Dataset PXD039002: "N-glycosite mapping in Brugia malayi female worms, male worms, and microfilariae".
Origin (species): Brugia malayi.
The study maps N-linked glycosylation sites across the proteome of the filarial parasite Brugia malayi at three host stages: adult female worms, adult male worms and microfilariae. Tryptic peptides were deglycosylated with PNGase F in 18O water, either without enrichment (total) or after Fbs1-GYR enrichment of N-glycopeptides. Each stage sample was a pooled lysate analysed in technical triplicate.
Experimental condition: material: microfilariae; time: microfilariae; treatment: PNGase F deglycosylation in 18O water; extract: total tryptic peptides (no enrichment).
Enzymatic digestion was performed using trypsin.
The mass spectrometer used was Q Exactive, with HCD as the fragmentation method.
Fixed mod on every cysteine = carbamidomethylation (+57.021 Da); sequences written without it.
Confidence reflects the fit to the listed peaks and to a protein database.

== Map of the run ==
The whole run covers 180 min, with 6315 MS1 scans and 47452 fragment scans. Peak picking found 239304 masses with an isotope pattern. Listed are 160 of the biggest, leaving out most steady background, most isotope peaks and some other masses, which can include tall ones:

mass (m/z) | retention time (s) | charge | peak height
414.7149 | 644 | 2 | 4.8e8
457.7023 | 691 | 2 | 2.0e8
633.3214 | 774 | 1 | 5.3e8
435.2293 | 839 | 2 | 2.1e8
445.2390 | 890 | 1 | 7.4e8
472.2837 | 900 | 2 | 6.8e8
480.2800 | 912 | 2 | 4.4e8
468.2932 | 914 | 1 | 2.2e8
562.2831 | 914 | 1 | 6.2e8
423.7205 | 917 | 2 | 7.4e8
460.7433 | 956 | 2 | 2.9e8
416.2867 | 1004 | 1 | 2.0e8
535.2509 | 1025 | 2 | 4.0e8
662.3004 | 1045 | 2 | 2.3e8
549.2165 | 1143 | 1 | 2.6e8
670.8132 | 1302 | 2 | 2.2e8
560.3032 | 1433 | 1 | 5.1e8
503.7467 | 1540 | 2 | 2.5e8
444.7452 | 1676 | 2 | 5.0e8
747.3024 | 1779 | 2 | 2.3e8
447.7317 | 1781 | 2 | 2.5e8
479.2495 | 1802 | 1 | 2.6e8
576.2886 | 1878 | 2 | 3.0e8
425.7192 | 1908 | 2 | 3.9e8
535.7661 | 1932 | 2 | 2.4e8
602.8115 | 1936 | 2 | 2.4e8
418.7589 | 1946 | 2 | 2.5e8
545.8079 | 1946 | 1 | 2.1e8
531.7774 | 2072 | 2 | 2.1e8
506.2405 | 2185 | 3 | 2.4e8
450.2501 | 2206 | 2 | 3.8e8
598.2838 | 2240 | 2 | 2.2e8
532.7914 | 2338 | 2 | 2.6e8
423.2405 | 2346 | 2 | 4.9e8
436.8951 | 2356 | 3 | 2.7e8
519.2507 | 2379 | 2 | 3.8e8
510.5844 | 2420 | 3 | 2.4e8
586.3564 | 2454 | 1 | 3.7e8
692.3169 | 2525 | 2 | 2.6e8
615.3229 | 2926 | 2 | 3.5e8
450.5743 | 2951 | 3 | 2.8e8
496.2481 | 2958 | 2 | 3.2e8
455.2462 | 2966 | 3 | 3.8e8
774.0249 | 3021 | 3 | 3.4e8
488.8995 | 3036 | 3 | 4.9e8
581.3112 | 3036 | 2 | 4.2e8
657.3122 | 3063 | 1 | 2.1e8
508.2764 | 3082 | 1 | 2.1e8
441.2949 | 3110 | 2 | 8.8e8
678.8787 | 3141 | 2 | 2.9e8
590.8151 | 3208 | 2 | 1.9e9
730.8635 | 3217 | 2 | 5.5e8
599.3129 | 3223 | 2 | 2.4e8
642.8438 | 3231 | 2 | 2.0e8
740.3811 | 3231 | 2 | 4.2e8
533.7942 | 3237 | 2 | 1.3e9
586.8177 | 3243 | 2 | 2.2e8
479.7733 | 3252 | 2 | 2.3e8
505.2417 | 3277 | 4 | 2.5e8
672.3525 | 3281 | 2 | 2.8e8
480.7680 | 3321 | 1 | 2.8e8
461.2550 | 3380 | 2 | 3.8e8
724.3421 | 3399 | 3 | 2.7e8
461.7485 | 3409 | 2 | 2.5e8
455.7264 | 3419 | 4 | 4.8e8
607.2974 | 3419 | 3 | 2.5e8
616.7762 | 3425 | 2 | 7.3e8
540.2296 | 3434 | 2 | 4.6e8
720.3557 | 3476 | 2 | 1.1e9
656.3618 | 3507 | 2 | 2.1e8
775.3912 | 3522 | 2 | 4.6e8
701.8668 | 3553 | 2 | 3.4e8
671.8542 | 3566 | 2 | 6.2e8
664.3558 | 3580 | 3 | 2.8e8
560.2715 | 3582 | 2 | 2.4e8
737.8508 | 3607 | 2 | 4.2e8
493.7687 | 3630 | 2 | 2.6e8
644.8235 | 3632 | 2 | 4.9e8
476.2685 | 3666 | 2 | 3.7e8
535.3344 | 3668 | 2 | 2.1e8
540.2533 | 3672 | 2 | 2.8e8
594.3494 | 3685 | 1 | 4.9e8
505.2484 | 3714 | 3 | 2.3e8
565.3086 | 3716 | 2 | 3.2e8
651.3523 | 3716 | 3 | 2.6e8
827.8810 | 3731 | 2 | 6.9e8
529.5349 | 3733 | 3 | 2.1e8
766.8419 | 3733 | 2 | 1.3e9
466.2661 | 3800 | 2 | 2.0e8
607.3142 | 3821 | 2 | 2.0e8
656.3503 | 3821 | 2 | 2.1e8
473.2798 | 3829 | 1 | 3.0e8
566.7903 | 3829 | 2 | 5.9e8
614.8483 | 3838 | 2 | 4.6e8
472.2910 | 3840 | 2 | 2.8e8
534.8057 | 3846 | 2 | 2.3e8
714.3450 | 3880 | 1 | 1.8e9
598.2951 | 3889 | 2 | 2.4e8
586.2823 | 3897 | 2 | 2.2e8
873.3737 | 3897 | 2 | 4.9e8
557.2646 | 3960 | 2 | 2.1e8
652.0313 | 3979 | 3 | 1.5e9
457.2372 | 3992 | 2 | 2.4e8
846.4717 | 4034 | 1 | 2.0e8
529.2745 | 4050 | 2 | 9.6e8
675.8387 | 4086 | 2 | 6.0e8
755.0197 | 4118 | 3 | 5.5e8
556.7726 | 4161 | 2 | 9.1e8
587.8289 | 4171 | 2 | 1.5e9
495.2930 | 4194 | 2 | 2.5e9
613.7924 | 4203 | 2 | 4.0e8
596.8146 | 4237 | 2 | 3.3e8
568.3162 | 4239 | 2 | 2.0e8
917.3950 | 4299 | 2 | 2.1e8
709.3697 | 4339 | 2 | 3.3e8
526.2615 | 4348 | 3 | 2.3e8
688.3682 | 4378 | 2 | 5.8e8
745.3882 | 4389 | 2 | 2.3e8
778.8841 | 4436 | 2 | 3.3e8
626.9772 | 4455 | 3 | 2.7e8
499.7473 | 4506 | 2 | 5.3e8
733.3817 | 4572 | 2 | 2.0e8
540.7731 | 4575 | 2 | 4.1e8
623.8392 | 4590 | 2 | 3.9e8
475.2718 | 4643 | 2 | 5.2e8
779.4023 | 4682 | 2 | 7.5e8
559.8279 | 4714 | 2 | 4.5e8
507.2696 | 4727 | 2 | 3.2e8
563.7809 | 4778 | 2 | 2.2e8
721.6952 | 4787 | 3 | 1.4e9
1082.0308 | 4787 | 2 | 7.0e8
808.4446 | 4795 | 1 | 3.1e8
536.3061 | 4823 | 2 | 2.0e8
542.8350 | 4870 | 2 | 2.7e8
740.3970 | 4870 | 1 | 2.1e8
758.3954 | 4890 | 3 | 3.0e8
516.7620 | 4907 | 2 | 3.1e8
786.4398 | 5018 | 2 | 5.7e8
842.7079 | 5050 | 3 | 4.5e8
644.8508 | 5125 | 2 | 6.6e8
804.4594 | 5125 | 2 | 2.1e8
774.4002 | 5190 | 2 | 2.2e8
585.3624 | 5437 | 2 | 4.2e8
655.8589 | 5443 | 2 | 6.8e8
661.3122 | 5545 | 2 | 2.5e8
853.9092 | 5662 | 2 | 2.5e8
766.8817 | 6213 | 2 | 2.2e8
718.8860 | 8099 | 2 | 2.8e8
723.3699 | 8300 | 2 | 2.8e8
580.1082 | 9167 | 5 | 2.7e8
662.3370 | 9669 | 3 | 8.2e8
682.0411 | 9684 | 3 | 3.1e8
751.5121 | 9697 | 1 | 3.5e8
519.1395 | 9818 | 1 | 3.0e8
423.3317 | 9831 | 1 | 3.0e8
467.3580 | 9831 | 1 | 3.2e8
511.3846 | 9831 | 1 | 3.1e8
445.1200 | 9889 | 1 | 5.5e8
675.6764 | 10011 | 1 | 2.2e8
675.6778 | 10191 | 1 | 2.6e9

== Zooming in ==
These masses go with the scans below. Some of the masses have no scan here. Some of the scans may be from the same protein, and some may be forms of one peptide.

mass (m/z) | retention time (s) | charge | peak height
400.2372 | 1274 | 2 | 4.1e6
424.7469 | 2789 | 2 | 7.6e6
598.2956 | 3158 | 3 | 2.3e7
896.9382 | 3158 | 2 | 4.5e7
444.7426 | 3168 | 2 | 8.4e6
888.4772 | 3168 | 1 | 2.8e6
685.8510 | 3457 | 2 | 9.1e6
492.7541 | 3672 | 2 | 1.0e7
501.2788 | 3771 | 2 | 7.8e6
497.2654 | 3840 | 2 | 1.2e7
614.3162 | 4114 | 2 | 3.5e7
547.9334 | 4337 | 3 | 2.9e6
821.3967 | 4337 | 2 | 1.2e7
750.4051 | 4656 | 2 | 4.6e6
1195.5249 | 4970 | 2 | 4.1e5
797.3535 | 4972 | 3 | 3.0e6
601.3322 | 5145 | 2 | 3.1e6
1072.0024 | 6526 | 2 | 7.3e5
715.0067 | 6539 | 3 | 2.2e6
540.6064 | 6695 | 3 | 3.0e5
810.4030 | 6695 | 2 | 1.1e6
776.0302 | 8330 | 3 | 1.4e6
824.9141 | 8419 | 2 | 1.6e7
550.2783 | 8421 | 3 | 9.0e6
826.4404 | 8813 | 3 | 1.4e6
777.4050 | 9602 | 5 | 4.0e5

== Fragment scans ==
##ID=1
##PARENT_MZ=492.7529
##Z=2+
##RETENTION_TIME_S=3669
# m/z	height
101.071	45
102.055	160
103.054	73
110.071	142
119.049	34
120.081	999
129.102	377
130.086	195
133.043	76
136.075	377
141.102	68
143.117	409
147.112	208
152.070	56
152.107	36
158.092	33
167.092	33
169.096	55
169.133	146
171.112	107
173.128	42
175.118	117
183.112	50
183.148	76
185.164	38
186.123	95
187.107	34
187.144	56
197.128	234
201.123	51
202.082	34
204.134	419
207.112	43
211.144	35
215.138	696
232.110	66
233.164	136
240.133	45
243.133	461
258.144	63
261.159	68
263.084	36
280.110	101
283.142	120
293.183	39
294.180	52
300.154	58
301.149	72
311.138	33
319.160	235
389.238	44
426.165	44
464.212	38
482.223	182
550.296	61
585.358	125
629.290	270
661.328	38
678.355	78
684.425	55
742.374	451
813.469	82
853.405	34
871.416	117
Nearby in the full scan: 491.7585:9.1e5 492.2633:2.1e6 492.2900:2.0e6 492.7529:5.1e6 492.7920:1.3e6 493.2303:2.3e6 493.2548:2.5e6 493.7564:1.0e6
Assignments: 147.11 y1 +K; 204.13 y2 +G; 319.16 y3 +D; 482.22 y4 +Y; 629.29 y5 +F; 742.37 y6 +I; 871.42 y7 +E; 243.13 b2 +LE; 129.10 y1-H2O; 130.09 y1-NH3; 186.12 y2-H2O; 187.11 y2-NH3; 301.15 y3-H2O; 464.21 y4-H2O; 853.41 y7-H2O; 215.14 a2; 233.16 IF-CO internal; 261.16 IF internal; 283.14 FY-CO internal; 311.14 FY internal; 426.17 FYD internal; 102.06 immonium E; 120.08 immonium F; 136.08 immonium Y
What it could be:
* LEIFYDGK | 90%

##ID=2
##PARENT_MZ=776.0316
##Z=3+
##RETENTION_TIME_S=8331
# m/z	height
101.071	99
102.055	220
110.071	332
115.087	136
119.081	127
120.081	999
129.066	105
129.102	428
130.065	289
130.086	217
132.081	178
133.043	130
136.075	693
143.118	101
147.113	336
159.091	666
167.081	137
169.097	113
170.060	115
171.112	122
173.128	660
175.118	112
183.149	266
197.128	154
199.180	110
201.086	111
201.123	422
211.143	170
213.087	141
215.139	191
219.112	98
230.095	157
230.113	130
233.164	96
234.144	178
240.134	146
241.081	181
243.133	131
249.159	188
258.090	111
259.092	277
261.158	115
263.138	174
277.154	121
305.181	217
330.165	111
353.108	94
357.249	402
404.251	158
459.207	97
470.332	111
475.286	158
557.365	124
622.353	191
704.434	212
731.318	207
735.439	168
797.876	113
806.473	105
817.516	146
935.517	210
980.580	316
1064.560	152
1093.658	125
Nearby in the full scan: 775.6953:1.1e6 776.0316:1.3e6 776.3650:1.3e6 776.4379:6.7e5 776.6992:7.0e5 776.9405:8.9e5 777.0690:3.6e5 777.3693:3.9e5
Assignments: 147.11 y1 +K; 234.14 y2 +S; 305.18 y3 +A; 404.25 y4 +V; 475.29 y5 +A; 622.35 y6 +F; 735.44 y7 +L; 806.47 y8 +A; 935.52 y9 +E; 1064.56 y10 +E; 797.88 y14 2+; 230.11 b2 +TQ; 731.32 b7; 129.10 y1-H2O; 130.09 y1-NH3; 213.09 b2-NH3; 330.17 SLE internal; 101.07 immonium Q; 102.06 immonium E; 120.08 immonium F; 133.04 immonium C(cam); 159.09 immonium W
What it could be:
* TQN[Deamidated]GSLEPCSWEEALFAVASK at M+1 | 90%

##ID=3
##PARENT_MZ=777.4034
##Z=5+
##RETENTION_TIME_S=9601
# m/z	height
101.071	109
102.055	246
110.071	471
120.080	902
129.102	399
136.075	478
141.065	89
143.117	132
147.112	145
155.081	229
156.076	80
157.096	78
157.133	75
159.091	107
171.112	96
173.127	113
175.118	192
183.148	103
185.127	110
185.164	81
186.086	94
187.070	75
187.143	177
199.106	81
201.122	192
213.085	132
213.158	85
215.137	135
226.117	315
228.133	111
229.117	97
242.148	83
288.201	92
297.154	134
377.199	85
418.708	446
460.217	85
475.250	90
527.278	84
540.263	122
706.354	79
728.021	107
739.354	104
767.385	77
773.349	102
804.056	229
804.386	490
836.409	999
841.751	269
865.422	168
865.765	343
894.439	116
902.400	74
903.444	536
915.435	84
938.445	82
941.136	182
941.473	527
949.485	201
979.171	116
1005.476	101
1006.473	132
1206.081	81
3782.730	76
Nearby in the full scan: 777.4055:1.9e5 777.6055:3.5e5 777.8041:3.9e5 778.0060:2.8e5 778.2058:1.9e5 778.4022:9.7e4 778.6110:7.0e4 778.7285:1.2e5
Assignments: 147.11 y1 +K; 377.20 y3 +TE; 540.26 y4 +Y; 739.35 y7 +GAA; 836.41 y8 +P; 418.71 y8 2+; 949.49 y9 +L; 475.25 y9 2+; 1005.48 b9; 1006.47 b18 2+; 728.02 b20 3+ +IG; 804.06 b22 3+ +VE; 841.75 b23 3+ +L; 865.42 b24 3+ +A; 903.44 b25 3+ +N; 941.14 b26 3+ +L; 129.10 y1-H2O; 199.11 b2-NH3; 527.28 b5-H2O; 143.12 IG-CO internal; 155.08 PG internal; 157.10 GV internal; 157.13 LA-CO internal; 171.11 IG internal; 185.13 LA internal; 185.16 VI-CO internal; 186.09 QG internal; 187.14 LT-CO internal; 201.12 DL-CO internal; 213.09 PD internal; 213.16 VI internal; 215.14 LT internal; 226.12 PGA internal; 228.13 NL internal; 229.12 DL internal; 297.15 PGAA internal; 460.22 PGAAY internal; 101.07 immonium Q; 102.06 immonium E; 110.07 immonium H; 120.08 immonium F; 136.08 immonium Y; 804.39 b22 3+ M+1; 941.47 b26 3+ M+1
What it could be:
* KSDLTPDTFVIYQGHHGDIGVELANLILPGAAYTEK | 90%

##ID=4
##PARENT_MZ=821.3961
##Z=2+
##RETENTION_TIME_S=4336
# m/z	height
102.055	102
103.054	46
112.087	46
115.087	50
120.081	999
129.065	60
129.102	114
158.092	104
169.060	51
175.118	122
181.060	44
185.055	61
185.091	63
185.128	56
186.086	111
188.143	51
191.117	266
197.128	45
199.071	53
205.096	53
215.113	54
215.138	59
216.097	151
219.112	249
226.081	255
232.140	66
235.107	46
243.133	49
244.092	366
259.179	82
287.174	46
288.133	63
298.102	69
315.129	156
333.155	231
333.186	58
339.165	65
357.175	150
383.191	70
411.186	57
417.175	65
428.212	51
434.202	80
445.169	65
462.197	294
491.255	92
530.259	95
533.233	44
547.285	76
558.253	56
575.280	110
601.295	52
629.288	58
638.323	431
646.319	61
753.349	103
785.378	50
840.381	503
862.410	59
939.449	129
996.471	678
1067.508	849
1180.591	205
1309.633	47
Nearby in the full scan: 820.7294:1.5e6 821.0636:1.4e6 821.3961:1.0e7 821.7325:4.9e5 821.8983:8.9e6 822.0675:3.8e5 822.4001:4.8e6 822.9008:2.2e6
Assignments: 175.12 y1 +R; 232.14 y2 +G; 333.19 y3 +T; 491.26 y5 +GT; 638.32 y6 +F; 753.35 y7 +D; 840.38 y8 +S; 939.45 y9 +V; 996.47 y10 +G; 1067.51 y11 +A; 1180.59 y12 +I; 1309.63 y13 +E; 219.11 b2 +FA; 333.16 b3 +N; 462.20 b4 +E; 575.28 b5 +I; 646.32 b6 +A; 158.09 y1-NH3; 215.11 y2-NH3; 445.17 b4-NH3; 558.25 b5-NH3; 629.29 b6-NH3; 785.38 b8-NH3; 191.12 a2; 434.20 a4; 547.29 a5; 129.07 AG internal; 185.13 IA internal; 186.09 AN internal; 205.10 FG internal; 215.14 EI-CO internal; 216.10 NE-CO internal; 226.08 NE-H2O internal; 243.13 EI internal; 244.09 NE internal; 315.13 ANE internal; 339.17 NEI-H2O internal; 357.18 NEI internal; 428.21 ANEI internal; 102.06 immonium E; 112.09 immonium R-NH3; 120.08 immonium F
What it could be:
* FANEIAGVSDFGTTGR | 99%

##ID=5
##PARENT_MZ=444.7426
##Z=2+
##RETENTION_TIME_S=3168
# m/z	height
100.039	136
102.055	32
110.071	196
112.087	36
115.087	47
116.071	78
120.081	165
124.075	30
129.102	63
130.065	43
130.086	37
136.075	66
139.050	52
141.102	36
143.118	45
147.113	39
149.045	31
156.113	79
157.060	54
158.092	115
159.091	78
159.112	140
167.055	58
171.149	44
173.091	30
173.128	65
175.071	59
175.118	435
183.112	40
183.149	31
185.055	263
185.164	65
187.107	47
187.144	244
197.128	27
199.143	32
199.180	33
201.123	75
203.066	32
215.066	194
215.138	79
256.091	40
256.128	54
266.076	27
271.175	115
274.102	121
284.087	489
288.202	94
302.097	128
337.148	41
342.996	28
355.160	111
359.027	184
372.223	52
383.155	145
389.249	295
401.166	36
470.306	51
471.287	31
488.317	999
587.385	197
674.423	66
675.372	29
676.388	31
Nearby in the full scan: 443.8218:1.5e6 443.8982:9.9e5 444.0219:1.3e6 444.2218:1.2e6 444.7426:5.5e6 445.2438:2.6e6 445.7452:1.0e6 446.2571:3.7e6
Assignments: 175.12 y1 +R; 288.20 y2 +I; 389.25 y3 +T; 488.32 y4 +V; 587.39 y5 +V; 674.42 y6 +S; 100.04 b1 +[Acetyl]-G; 215.07 b2 +D; 302.10 b3 +S; 401.17 b4 +V; 158.09 y1-NH3; 271.18 y2-NH3; 372.22 y3-NH3; 470.31 y4-H2O; 471.29 y4-NH3; 284.09 b3-H2O; 383.16 b4-H2O; 274.10 a3; 159.11 SV-CO internal; 171.15 VV-CO internal; 173.13 VT-CO internal; 175.07 DS-CO internal; 183.11 VT-H2O internal; 185.06 DS-H2O internal; 187.11 SV internal; 187.14 TI-CO internal; 197.13 TI-H2O internal; 199.14 VV internal; 201.12 VT internal; 203.07 DS internal; 215.14 TI internal; 112.09 immonium R-NH3
What it could be:
* [Acetyl]-GDSVVTIR | 99%

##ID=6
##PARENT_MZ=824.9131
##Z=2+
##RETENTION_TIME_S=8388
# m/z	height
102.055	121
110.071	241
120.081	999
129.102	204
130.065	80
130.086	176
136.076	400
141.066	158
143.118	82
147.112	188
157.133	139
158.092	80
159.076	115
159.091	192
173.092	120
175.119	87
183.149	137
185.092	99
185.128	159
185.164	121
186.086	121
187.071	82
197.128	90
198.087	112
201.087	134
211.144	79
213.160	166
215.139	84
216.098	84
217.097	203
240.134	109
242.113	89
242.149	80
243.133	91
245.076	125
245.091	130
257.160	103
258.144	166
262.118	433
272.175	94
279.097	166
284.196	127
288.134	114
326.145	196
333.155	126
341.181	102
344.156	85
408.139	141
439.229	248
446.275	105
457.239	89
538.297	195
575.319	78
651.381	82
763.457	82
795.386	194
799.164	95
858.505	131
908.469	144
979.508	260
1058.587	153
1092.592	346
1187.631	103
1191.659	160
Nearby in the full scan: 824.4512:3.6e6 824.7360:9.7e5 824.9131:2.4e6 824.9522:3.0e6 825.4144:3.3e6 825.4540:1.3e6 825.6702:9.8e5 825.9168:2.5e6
Assignments: 147.11 y1 +K; 446.28 y3 +WI; 575.32 y4 +E; 858.51 y7 +GLL; 1058.59 y9 +AE; 1187.63 y10 +E; 262.12 b2 +FN; 333.16 b3 +A; 129.10 y1-H2O; 130.09 y1-NH3; 245.09 b2-NH3; 284.20 GLL internal; 102.06 immonium E; 120.08 immonium F; 159.09 immonium W
What it could be:
* FNAEEAEGLLEWIK | 99%
Another precursor seems to contribute: GTGGALVLAIYDEIQK, 2+, precursor 824.45. Ions: 159.08 b2; 216.10 b3; 344.16 b5; 457.24 b6; 795.39 y6; 908.47 y7; 979.51 y8; 1092.59 y9; 1191.66 y10

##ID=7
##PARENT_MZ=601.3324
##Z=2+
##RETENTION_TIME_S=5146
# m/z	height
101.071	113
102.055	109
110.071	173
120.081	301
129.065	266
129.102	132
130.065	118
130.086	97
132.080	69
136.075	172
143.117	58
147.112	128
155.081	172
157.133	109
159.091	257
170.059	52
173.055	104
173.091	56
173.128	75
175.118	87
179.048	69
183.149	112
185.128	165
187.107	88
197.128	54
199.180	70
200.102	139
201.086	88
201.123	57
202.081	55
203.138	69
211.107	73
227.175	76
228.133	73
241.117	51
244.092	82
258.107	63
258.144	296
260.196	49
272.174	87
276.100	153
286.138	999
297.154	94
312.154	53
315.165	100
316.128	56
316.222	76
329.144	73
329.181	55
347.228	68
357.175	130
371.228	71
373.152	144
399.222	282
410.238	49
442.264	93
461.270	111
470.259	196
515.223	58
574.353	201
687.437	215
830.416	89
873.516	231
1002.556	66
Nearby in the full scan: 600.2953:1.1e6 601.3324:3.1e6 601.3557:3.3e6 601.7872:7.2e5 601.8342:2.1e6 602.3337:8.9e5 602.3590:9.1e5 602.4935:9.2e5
Assignments: 147.11 y1 +K; 260.20 y2 +I; 347.23 y3 +S; 461.27 y4 +N; 574.35 y5 +L; 687.44 y6 +I; 873.52 y7 +W; 1002.56 y8 +E; 129.07 b2 +AG; 200.10 b3 +A; 329.14 b4 +E; 515.22 b5 +W; 129.10 y1-H2O; 130.09 y1-NH3; 101.07 a2; 258.11 GAE internal; 297.15 LNS-H2O internal; 315.17 LNS internal; 102.06 immonium E; 159.09 immonium W
What it could be:
* AGAEWILNSIK | 99%

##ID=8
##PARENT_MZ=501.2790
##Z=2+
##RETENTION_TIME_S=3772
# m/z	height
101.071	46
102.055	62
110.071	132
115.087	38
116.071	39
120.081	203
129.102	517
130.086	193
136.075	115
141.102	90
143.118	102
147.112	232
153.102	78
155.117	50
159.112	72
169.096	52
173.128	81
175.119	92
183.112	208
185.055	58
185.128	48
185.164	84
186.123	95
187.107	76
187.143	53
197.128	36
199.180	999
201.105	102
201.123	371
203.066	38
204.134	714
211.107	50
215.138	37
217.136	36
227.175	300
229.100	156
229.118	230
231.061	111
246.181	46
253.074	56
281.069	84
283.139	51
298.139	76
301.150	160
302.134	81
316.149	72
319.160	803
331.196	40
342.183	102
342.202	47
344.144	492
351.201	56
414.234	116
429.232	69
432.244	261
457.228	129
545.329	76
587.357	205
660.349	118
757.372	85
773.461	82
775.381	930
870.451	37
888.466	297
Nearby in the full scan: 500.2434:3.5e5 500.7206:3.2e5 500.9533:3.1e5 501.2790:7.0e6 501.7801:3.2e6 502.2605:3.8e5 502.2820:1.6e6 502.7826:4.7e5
Assignments: 147.11 y1 +K; 204.13 y2 +G; 319.16 y3 +N[Deamidated]; 432.24 y4 +I; 545.33 y5 +I; 660.35 y6 +D; 775.38 y7 +D; 888.47 y8 +L; 227.18 b2 +IL; 342.20 b3 +D; 457.23 b4 +D; 129.10 y1-H2O; 130.09 y1-NH3; 186.12 y2-H2O; 187.11 y2-NH3; 301.15 y3-H2O; 302.13 y3-NH3; 414.23 y4-H2O; 757.37 y7-H2O; 870.45 y8-H2O; 199.18 a2; 429.23 a4; 201.12 LD-CO internal; 203.07 DD-CO internal; 229.12 LD internal; 231.06 DD internal; 344.14 LDD internal
What it could be:
* ILDDIIN[Deamidated]GK | 99%

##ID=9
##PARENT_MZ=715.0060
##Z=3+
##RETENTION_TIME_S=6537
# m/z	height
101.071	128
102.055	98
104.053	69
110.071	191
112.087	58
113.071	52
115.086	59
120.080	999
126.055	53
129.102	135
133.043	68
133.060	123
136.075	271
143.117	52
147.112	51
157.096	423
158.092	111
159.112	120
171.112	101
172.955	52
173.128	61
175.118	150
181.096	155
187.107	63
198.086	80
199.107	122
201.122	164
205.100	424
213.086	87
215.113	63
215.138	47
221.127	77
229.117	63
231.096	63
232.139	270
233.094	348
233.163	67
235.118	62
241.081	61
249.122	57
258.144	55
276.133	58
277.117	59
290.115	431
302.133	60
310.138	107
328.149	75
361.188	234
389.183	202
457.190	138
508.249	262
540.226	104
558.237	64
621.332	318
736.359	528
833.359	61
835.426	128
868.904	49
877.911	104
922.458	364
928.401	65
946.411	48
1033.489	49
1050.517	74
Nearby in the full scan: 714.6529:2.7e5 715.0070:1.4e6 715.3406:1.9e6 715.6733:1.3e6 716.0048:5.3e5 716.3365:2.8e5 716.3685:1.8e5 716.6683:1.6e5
Assignments: 175.12 y1 +R; 232.14 y2 +G; 181.10 y3 2+ +E; 508.25 y4 +F; 621.33 y5 +L; 736.36 y6 +D; 835.43 y7 +V; 922.46 y8 +S; 1050.52 y9 +Q; 877.91 y15 2+; 233.09 b2 +TM; 290.12 b3 +G; 389.18 b4 +V; 946.41 b9; 158.09 y1-NH3; 215.11 y2-NH3; 1033.49 y9-NH3; 868.90 y15-H2O 2+; 928.40 b9-H2O; 205.10 a2; 361.19 a4; 129.10 GV-CO internal; 157.10 GV internal; 159.11 SV-CO internal; 171.11 PT-CO internal; 187.11 SV internal; 199.11 PT internal; 201.12 DL-CO internal; 213.09 TE-H2O internal; 221.13 TF-CO internal; 229.12 DL internal; 231.10 TE internal; 249.12 TF internal; 276.13 FQ internal; 277.12 FE internal; 302.13 SVD internal; 310.14 PTE-H2O internal; 328.15 PTE internal; 457.19 PTEE internal; 558.24 PTEET internal; 101.07 immonium Q; 102.06 immonium E; 104.05 immonium M; 112.09 immonium R-NH3; 120.08 immonium F
What it could be:
* TMGVPTEETFQSVDLFEGR | 99%

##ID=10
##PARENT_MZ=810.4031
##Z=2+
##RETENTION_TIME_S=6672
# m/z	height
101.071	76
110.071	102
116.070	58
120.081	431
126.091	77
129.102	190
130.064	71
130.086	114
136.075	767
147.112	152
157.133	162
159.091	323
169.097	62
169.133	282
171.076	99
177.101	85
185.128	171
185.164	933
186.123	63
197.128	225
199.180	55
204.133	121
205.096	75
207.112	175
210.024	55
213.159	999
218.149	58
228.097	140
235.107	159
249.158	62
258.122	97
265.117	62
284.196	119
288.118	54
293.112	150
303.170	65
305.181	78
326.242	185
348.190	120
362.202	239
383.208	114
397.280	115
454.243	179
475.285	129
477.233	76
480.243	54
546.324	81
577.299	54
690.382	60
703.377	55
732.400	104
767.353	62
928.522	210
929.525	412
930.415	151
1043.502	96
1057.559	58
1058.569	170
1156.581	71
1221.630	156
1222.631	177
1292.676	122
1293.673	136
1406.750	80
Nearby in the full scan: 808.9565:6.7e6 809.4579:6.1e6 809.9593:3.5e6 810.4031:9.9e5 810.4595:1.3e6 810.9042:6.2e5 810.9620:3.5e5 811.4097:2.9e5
Assignments: 147.11 y1 +K; 218.15 y2 +A; 480.24 y4 +DF; 767.35 y7 +DTA; 930.42 y8 +Y; 1043.50 y9 +I; 1156.58 y10 +L; 577.30 b6; 690.38 b7 +I; 129.10 y1-H2O; 130.09 y1-NH3; 348.19 y3-NH3; 171.08 b2-H2O; 228.10 b3-H2O; 288.12 DTA internal; 120.08 immonium F; 136.08 immonium Y
What it could be:
* STGFALIYDTADFAK | 99%
Another precursor seems to contribute: IVIAYEPVWAIGTGK, 2+, precursor 808.96. Ions: 204.13 y2; 213.16 b2; 305.18 y3; 326.24 b3; 362.20 y4; 397.28 b4; 475.29 y5; 546.32 y6; 732.40 y7; 928.52 y9; 1057.56 y10

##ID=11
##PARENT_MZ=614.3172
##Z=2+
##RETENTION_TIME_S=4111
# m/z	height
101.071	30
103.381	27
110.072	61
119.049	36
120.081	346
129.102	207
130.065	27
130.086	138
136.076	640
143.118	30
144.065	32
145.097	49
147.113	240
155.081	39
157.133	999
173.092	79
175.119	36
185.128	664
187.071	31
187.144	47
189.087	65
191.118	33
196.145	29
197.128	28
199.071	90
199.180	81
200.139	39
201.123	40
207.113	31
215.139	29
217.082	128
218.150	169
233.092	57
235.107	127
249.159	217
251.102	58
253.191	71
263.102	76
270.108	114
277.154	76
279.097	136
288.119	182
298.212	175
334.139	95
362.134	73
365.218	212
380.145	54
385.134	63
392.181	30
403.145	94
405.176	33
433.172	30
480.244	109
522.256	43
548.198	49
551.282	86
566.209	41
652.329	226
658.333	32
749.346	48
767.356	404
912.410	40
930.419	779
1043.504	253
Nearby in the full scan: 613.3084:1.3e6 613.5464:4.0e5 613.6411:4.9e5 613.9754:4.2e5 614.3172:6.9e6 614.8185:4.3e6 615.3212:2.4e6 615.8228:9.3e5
Relative to scan 10, this peptide measures about 392.17 Da lighter. The peaks in common include scan 10's y1, y2, y4, y7, y8 and y9. Moved by the same mass: scan 10's b6 to 185.13 (b2 here), b7 to 298.21 (b3 here).
Assignments: 147.11 y1 +K; 218.15 y2 +A; 365.22 y3 +F; 480.24 y4 +D; 551.28 y5 +A; 652.33 y6 +T; 767.36 y7 +D; 930.42 y8 +Y; 1043.50 y9 +I; 522.26 y9 2+; 185.13 b2 +AL; 298.21 b3 +I; 129.10 y1-H2O; 130.09 y1-NH3; 200.14 y2-H2O; 201.12 y2-NH3; 749.35 y7-H2O; 912.41 y8-H2O; 157.13 a2; 145.10 TA-CO internal; 155.08 TA-H2O internal; 173.09 TA internal; 187.07 AD internal; 189.09 DT-CO internal; 199.07 DT-H2O internal; 217.08 DT internal; 235.11 DF-CO internal; 249.16 IY-CO internal; 251.10 YD-CO internal; 263.10 DF internal; 270.11 DTA-H2O internal; 277.15 IY internal; 279.10 YD internal; 288.12 DTA internal; 334.14 ADF internal; 362.13 YDT-H2O internal; 380.15 YDT internal; 392.18 IYD internal; 403.15 DTAD internal; 405.18 ADFA internal; 120.08 immonium F; 136.08 immonium Y
What it could be:
* ALIYDTADFAK | 99%

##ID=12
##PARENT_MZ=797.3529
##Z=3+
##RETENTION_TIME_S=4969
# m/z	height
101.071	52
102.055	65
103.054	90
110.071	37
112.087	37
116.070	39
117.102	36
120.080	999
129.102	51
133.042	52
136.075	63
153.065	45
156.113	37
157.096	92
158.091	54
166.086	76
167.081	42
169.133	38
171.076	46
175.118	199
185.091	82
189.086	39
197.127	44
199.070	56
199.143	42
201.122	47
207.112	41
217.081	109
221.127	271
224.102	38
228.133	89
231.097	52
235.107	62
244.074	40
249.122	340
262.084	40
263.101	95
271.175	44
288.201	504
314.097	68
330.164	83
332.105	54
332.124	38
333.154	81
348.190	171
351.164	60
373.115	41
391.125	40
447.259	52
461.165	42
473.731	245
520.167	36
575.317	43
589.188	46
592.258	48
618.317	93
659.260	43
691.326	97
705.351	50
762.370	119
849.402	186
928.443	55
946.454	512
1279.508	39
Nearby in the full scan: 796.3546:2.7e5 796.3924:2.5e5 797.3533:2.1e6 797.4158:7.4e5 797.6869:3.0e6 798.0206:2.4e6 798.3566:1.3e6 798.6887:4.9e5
Assignments: 175.12 y1 +R; 288.20 y2 +L; 618.32 y6; 705.35 y7 +S; 762.37 y8 +G; 849.40 y9 +S; 946.45 y10 +P; 473.73 y10 2+; 263.10 b2 +FD; 592.26 b5 +SEL; 691.33 b6 +V; 158.09 y1-NH3; 271.18 y2-NH3; 928.44 y10-H2O; 332.12 b3-H2O; 461.17 b4-H2O; 1279.51 b11-H2O; 235.11 a2; 157.10 PS-CO internal; 167.08 PS-H2O internal; 185.09 PS internal; 189.09 SE-CO internal; 199.07 SE-H2O internal; 217.08 SE internal; 231.10 TE internal; 244.07 CT-H2O internal; 262.08 CT internal; 314.10 DSE-H2O internal; 330.16 SEL internal; 332.11 DSE internal; 373.12 CTE-H2O internal; 391.13 CTE internal; 520.17 CTEE internal; 102.06 immonium E; 112.09 immonium R-NH3; 120.08 immonium F; 133.04 immonium C(cam)
What it could be:
* FDSELVCTEESFPSGSGGTDLR | 90%

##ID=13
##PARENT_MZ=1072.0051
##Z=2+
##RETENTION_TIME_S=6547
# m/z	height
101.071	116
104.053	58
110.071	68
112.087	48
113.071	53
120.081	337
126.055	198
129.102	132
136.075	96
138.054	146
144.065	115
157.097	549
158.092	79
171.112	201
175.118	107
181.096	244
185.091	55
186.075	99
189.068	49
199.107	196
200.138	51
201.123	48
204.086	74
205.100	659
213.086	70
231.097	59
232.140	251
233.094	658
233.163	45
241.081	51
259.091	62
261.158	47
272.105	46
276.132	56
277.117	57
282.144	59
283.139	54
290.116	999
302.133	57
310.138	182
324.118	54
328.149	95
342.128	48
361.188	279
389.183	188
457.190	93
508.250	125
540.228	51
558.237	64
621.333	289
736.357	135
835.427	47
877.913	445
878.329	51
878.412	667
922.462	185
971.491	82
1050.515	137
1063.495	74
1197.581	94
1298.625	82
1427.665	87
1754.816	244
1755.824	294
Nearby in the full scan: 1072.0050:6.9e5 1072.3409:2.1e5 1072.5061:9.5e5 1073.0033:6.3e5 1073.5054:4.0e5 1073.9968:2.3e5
The same neutral mass as scan 9, in a different charge state and at about the same time. Recurring here: that scan's y2, y4, y5, y6, y7, y8, y9 and y15 2+.
Assignments: 175.12 y1 +R; 232.14 y2 +G; 508.25 y4 +FE; 621.33 y5 +L; 736.36 y6 +D; 835.43 y7 +V; 922.46 y8 +S; 1050.52 y9 +Q; 1197.58 y10 +F; 1298.63 y11 +T; 1427.67 y12 +E; 1754.82 y15 +PTE; 877.91 y15 2+; 233.09 b2 +TM; 290.12 b3 +G; 389.18 b4 +V; 158.09 y1-NH3; 272.11 b3-H2O; 205.10 a2; 361.19 a4; 1063.50 precursor-NH3 2+; 129.10 GV-CO internal; 157.10 GV internal; 171.11 PT-CO internal; 181.10 PT-H2O internal; 189.07 MG internal; 199.11 PT internal; 213.09 TE-H2O internal; 231.10 TE internal; 233.16 LF-CO internal; 241.08 EE-H2O internal; 259.09 EE internal; 261.16 LF internal; 276.13 FQ internal; 277.12 FE internal; 302.13 SVD internal; 310.14 PTE-H2O internal; 328.15 PTE internal; 457.19 PTEE internal; 558.24 PTEET internal; 101.07 immonium Q; 104.05 immonium M; 112.09 immonium R-NH3; 120.08 immonium F; 878.41 y15 2+ M+1; 1755.82 y15 M+1
What it could be:
* TMGVPTEETFQSVDLFEGR | 99%

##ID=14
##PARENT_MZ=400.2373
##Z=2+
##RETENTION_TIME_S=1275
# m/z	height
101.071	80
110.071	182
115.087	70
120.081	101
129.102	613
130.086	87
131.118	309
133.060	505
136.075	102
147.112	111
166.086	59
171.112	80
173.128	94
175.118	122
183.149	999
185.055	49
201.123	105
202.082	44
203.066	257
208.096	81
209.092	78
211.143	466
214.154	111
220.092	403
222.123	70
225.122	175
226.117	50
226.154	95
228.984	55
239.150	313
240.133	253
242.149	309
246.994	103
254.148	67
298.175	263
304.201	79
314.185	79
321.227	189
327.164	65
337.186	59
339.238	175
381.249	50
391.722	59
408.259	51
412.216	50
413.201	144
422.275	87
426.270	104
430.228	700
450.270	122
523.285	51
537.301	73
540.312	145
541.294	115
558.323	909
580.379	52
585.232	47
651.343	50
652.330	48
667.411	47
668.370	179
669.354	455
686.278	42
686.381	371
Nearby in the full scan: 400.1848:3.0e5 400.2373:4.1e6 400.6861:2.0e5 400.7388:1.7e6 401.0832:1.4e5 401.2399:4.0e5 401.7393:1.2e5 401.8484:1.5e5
Assignments: 133.06 y1 +N; 220.09 y2 +S; 430.23 y4 +PI; 558.32 y5 +K; 686.38 y6 +Q; 242.15 b2 +IQ; 580.38 b5 +KPI; 667.41 b6 +S; 202.08 y2-H2O; 203.07 y2-NH3; 412.22 y4-H2O; 413.20 y4-NH3; 540.31 y5-H2O; 541.29 y5-NH3; 668.37 y6-H2O; 669.35 y6-NH3; 225.12 b2-NH3; 450.27 b4-NH3; 214.15 a2; 391.72 precursor-NH3 2+; 173.13 IS-CO internal; 183.15 PI-CO internal; 201.12 IS internal; 211.14 PI internal; 226.15 KP internal; 298.18 PIS internal; 339.24 KPI internal; 426.27 KPIS internal; 101.07 immonium Q
What it could be:
* IQKPISN | 99%

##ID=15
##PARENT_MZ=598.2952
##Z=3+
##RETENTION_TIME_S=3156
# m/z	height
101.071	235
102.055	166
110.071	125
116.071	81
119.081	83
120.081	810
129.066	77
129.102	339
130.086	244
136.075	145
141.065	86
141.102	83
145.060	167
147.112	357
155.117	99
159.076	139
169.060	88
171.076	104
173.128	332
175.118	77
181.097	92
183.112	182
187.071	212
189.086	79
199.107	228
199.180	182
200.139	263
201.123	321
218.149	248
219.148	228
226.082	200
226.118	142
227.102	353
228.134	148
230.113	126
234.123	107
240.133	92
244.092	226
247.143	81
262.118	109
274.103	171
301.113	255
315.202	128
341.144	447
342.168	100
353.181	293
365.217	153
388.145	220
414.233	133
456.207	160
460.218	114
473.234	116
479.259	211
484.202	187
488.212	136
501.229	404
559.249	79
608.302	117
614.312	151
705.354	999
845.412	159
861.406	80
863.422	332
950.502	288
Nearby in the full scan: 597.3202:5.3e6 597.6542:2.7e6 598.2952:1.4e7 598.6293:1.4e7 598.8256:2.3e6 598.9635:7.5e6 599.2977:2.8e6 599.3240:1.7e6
Assignments: 147.11 y1 +K; 218.15 y2 +A; 365.22 y3 +F; 183.11 y3 2+; 479.26 y4 +N; 240.13 y4 2+; 608.30 y5 +E; 705.35 y6 +P; 353.18 y6 2+; 863.42 y8 +GT; 201.12 b2 +IS; 501.23 b5 +GEN; 614.31 b6 +I; 129.10 y1-H2O; 130.09 y1-NH3; 200.14 y2-H2O; 845.41 y8-H2O; 484.20 b5-NH3; 173.13 a2; 473.23 a5; 141.07 GT-H2O internal; 145.06 SG internal; 159.08 GT internal; 169.06 GE-H2O internal; 171.08 ST-H2O internal; 181.10 TP-H2O internal; 187.07 GE internal; 189.09 ST internal; 199.11 TP internal; 226.08 EN-H2O internal; 227.10 PE internal; 228.13 NI internal; 230.11 TQ internal; 234.12 NF-CO internal; 244.09 EN internal; 262.12 NF internal; 274.10 SGE internal; 301.11 GEN internal; 341.14 PEN internal; 388.15 SGEN internal; 488.21 PENF internal; 559.25 PENFA internal; 101.07 immonium Q; 102.06 immonium E; 120.08 immonium F
What it could be:
* ISGENISTQGTPENFAK | 99%

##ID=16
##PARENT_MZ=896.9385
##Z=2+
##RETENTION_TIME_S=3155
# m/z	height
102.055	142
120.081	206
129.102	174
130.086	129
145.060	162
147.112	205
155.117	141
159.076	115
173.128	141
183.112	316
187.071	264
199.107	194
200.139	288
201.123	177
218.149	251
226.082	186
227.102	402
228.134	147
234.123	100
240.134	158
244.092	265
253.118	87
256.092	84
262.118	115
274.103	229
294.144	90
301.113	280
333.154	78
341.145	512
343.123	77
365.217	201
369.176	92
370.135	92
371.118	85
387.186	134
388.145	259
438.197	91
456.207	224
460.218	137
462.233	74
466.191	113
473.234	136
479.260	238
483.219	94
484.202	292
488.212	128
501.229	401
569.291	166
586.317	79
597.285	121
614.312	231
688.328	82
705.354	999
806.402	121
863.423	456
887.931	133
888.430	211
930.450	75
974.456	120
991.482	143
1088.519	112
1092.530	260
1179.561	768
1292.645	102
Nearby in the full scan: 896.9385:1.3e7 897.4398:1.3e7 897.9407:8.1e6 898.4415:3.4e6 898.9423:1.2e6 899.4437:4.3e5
Same neutral mass as scan 15, in a different charge state and at about the same time. The peaks in common include scan 15's b5, b6, y1, y2, y3, y4, y6 and y8.
Assignments: 147.11 y1 +K; 218.15 y2 +A; 365.22 y3 +F; 479.26 y4 +N; 705.35 y6 +PE; 806.40 y7 +T; 863.42 y8 +G; 991.48 y9 +Q; 1092.53 y10 +T; 1179.56 y11 +S; 1292.65 y12 +I; 201.12 b2 +IS; 387.19 b4 +GE; 501.23 b5 +N; 614.31 b6 +I; 930.45 b9 +STQ; 1088.52 b11 +GT; 129.10 y1-H2O; 130.09 y1-NH3; 200.14 y2-H2O; 462.23 y4-NH3; 688.33 y6-NH3; 974.46 y9-NH3; 183.11 b2-H2O; 240.13 b3-H2O; 369.18 b4-H2O; 483.22 b5-H2O; 484.20 b5-NH3; 597.29 b6-NH3; 173.13 a2; 473.23 a5; 586.32 a6; 887.93 precursor-H2O 2+; 888.43 precursor-NH3 2+; 145.06 SG internal; 159.08 GT internal; 187.07 GE internal; 199.11 TP internal; 226.08 EN-H2O internal; 227.10 PE internal; 228.13 NI internal; 234.12 NF-CO internal; 244.09 EN internal; 256.09 SGE-H2O internal; 262.12 NF internal; 274.10 SGE internal; 301.11 GEN internal; 333.15 NFA internal; 341.15 PEN internal; 388.15 SGEN internal; 488.21 PENF internal; 102.06 immonium E; 120.08 immonium F
What it could be:
* ISGENISTQGTPENFAK | 99%

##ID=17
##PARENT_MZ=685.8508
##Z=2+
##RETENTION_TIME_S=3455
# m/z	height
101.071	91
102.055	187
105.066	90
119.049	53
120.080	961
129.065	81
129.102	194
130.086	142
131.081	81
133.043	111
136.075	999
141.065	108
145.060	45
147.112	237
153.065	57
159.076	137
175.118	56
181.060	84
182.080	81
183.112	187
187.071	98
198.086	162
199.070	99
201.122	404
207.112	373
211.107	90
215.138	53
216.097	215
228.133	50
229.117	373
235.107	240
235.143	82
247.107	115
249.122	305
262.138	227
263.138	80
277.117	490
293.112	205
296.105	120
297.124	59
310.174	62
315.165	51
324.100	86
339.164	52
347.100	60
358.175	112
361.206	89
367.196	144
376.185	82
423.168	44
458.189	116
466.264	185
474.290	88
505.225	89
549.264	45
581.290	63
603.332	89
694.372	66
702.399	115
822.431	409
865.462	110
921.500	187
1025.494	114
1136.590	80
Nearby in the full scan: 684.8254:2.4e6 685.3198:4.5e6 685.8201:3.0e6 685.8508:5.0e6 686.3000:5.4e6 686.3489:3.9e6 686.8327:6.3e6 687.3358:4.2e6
Assignments: 147.11 y1 +K; 310.17 y2 +Y; 367.20 y3 +G; 466.26 y4 +V; 581.29 y5 +D; 694.37 y6 +L; 822.43 y8 +GA; 921.50 y9 +V; 1136.59 y11 +SQ; 235.11 b2 +YA; 549.26 b5 +SQV; 129.10 y1-H2O; 130.09 y1-NH3; 207.11 a2; 228.13 VGA internal; 315.17 SQV internal; 101.07 immonium Q; 136.08 immonium Y
What it could be:
* YASQVGALDVGYK | 99%
Another precursor seems to contribute: ASGECYVELVDK, 2+, precursor 685.32. Ions: 159.08 b2; 216.10 b3; 262.14 y2; 361.21 y3; 474.29 y4; 603.33 y5; 702.40 y6; 865.46 y7; 1025.49 y8

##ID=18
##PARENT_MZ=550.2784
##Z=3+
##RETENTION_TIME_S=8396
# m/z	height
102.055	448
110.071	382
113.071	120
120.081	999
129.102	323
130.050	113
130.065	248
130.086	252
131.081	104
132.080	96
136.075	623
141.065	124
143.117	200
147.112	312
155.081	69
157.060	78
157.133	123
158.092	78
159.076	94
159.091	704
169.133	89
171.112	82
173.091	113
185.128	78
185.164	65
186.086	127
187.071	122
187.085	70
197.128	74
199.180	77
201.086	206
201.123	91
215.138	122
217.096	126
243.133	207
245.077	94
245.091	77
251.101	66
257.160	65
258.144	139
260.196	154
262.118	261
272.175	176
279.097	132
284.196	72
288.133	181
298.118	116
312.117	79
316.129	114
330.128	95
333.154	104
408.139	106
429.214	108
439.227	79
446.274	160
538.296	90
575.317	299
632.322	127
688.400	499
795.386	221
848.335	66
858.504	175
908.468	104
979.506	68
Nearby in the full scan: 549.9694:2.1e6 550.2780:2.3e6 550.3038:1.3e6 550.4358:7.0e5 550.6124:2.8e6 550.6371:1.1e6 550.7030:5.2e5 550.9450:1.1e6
Same neutral mass as scan 6, at another charge and at about the same time. The peaks in common include scan 6's b2, b3, y1, y3, y4 and y7.
Assignments: 147.11 y1 +K; 260.20 y2 +I; 446.27 y3 +W; 575.32 y4 +E; 688.40 y5 +L; 858.50 y7 +GL; 262.12 b2 +FN; 333.15 b3 +A; 848.34 b8; 129.10 y1-H2O; 130.09 y1-NH3; 245.09 b2-NH3; 316.13 b3-NH3; 284.20 GLL internal; 312.12 AEE-H2O internal; 330.13 AEE internal; 429.21 LEW internal; 102.06 immonium E; 120.08 immonium F; 159.09 immonium W
What it could be:
* FNAEEAEGLLEWIK | 99%
Another precursor seems to contribute: GTGGALVLAIYDEIQK, 3+, precursor 549.97. Ions: 159.08 b2; 632.32 y5; 795.39 y6; 908.47 y7; 979.51 y8

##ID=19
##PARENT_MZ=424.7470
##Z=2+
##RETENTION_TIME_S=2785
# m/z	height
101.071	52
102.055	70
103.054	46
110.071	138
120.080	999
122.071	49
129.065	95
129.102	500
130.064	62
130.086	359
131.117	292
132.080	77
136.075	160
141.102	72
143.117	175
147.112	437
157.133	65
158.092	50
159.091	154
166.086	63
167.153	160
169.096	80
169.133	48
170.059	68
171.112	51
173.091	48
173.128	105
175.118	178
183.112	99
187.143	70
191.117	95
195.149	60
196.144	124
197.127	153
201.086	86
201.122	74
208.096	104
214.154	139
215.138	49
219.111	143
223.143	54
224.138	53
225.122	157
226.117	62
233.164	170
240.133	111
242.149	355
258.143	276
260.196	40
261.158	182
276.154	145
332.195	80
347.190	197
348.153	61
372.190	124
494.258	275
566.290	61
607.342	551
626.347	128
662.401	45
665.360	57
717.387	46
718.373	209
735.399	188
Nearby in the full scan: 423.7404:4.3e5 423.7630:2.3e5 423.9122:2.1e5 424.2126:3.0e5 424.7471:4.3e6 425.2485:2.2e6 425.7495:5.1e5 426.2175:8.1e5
Assignments: 147.11 y1 +K; 276.15 y2 +E; 347.19 y3 +A; 494.26 y4 +F; 607.34 y5 +I; 735.40 y6 +Q; 242.15 b2 +IQ; 129.10 y1-H2O; 130.09 y1-NH3; 258.14 y2-H2O; 717.39 y6-H2O; 718.37 y6-NH3; 224.14 b2-H2O; 225.12 b2-NH3; 214.15 a2; 173.09 AE-CO internal; 191.12 FA-CO internal; 201.09 AE internal; 219.11 FA internal; 233.16 IF-CO internal; 261.16 IF internal; 332.20 IFA internal; 348.15 FAE internal; 101.07 immonium Q; 102.06 immonium E; 120.08 immonium F
What it could be:
* IQIFAEK | 99%

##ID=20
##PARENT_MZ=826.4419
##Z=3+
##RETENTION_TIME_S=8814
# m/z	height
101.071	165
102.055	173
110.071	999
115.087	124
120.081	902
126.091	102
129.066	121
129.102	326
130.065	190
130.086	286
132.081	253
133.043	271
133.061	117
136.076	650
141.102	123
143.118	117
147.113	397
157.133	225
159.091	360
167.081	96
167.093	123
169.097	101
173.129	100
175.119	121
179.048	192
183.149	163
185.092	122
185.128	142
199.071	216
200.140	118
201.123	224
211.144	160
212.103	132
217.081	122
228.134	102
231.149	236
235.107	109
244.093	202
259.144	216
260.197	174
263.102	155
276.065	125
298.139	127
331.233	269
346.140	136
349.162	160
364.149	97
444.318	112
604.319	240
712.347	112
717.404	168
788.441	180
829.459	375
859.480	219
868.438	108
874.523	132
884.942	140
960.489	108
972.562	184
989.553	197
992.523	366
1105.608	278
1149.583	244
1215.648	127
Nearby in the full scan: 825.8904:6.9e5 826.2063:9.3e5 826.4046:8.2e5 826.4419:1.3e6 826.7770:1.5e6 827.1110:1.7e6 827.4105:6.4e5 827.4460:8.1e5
Assignments: 147.11 y1 +K; 260.20 y2 +L; 331.23 y3 +A; 444.32 y4 +I; 874.52 y8; 989.55 y9 +D; 1149.58 y10 +C; 604.32 b6; 717.40 b7 +I; 788.44 b8 +A; 859.48 b9 +A; 972.56 b10 +I; 1215.65 b13 +AGD; 129.10 y1-H2O; 130.09 y1-NH3; 115.09 a2; 244.09 AGD internal; 349.16 PNH internal; 102.06 immonium E; 110.07 immonium H; 133.04 immonium C(cam)
What it could be:
* AALPNHIAAIAGDLCDTESLIALK | 99%

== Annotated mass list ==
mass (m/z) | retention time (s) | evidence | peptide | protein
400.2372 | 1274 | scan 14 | IQKPISN | Bma-cpn-3
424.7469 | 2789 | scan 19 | IQIFAEK | Bma-nuo-5
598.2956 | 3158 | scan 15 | ISGENISTQGTPENFAK | Bma-cpn-3
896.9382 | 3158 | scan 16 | ISGENISTQGTPENFAK | Bma-cpn-3
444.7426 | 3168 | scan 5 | [Acetyl]-GDSVVTIR | Bma-rps-24
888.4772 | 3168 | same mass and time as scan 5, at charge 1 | [Acetyl]-GDSVVTIR | Bma-rps-24
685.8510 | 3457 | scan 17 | YASQVGALDVGYK | Bma-nuo-5
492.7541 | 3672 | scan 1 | LEIFYDGK | Bma-nuo-5
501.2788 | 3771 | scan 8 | ILDDIIN[Deamidated]GK | Bma-nuo-5
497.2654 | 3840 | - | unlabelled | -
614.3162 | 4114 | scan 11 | ALIYDTADFAK | Bma-rps-24
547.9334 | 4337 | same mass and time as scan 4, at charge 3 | FANEIAGVSDFGTTGR | Bma-nuo-5
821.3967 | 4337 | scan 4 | FANEIAGVSDFGTTGR | Bma-nuo-5
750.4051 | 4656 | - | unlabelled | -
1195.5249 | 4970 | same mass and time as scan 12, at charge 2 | FDSELVCTEESFPSGSGGTDLR | Bma-nuo-5
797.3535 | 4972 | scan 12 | FDSELVCTEESFPSGSGGTDLR | Bma-nuo-5
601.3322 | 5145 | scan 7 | AGAEWILNSIK | Bma-nuo-5
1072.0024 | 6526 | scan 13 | TMGVPTEETFQSVDLFEGR | Bma-cpn-3
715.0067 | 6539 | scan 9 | TMGVPTEETFQSVDLFEGR | Bma-cpn-3
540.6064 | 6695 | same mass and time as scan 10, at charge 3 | STGFALIYDTADFAK | Bma-rps-24
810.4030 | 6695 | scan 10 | STGFALIYDTADFAK | Bma-rps-24
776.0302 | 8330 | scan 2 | TQN[Deamidated]GSLEPCSWEEALFAVASK at M+1 | Bma-nuo-5
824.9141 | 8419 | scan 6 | FNAEEAEGLLEWIK | Bma-cpn-3
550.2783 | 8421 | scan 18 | FNAEEAEGLLEWIK | Bma-cpn-3
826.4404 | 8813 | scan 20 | AALPNHIAAIAGDLCDTESLIALK | Bma-nuo-5
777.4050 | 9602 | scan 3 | KSDLTPDTFVIYQGHHGDIGVELANLILPGAAYTEK | Bma-nuo-5

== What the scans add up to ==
- Scans 1, 2, 3, 4, 7, 8, 12, 17, 19 and 20: 10 peptides of NADH-ubiquinone oxidoreductase 75 kDa subunit, mitochondrial (Bma-nuo-5, A0A0K0JNQ8). These scans cover residues 167-174, 202-217, 326-346, 349-372, 378-399, 468-476, 510-516, 534-557 and 574-609 of its 745 residues.
- Scans 5, 10 and 11: 3 peptides of 40S ribosomal protein S24 (Bma-rps-24, A0A0J9XZV6). These scans cover residues 2-9 and 70-84 of its 131 residues.
- Scans 6, 9, 13, 14, 15, 16 and 18: 4 peptides of Calponin-homology (CH) domain-containing protein (Bma-cpn-3, A0A4E9FIT2). These scans cover residues 22-35, 37-53, 76-82 and 98-116 of its 154 residues.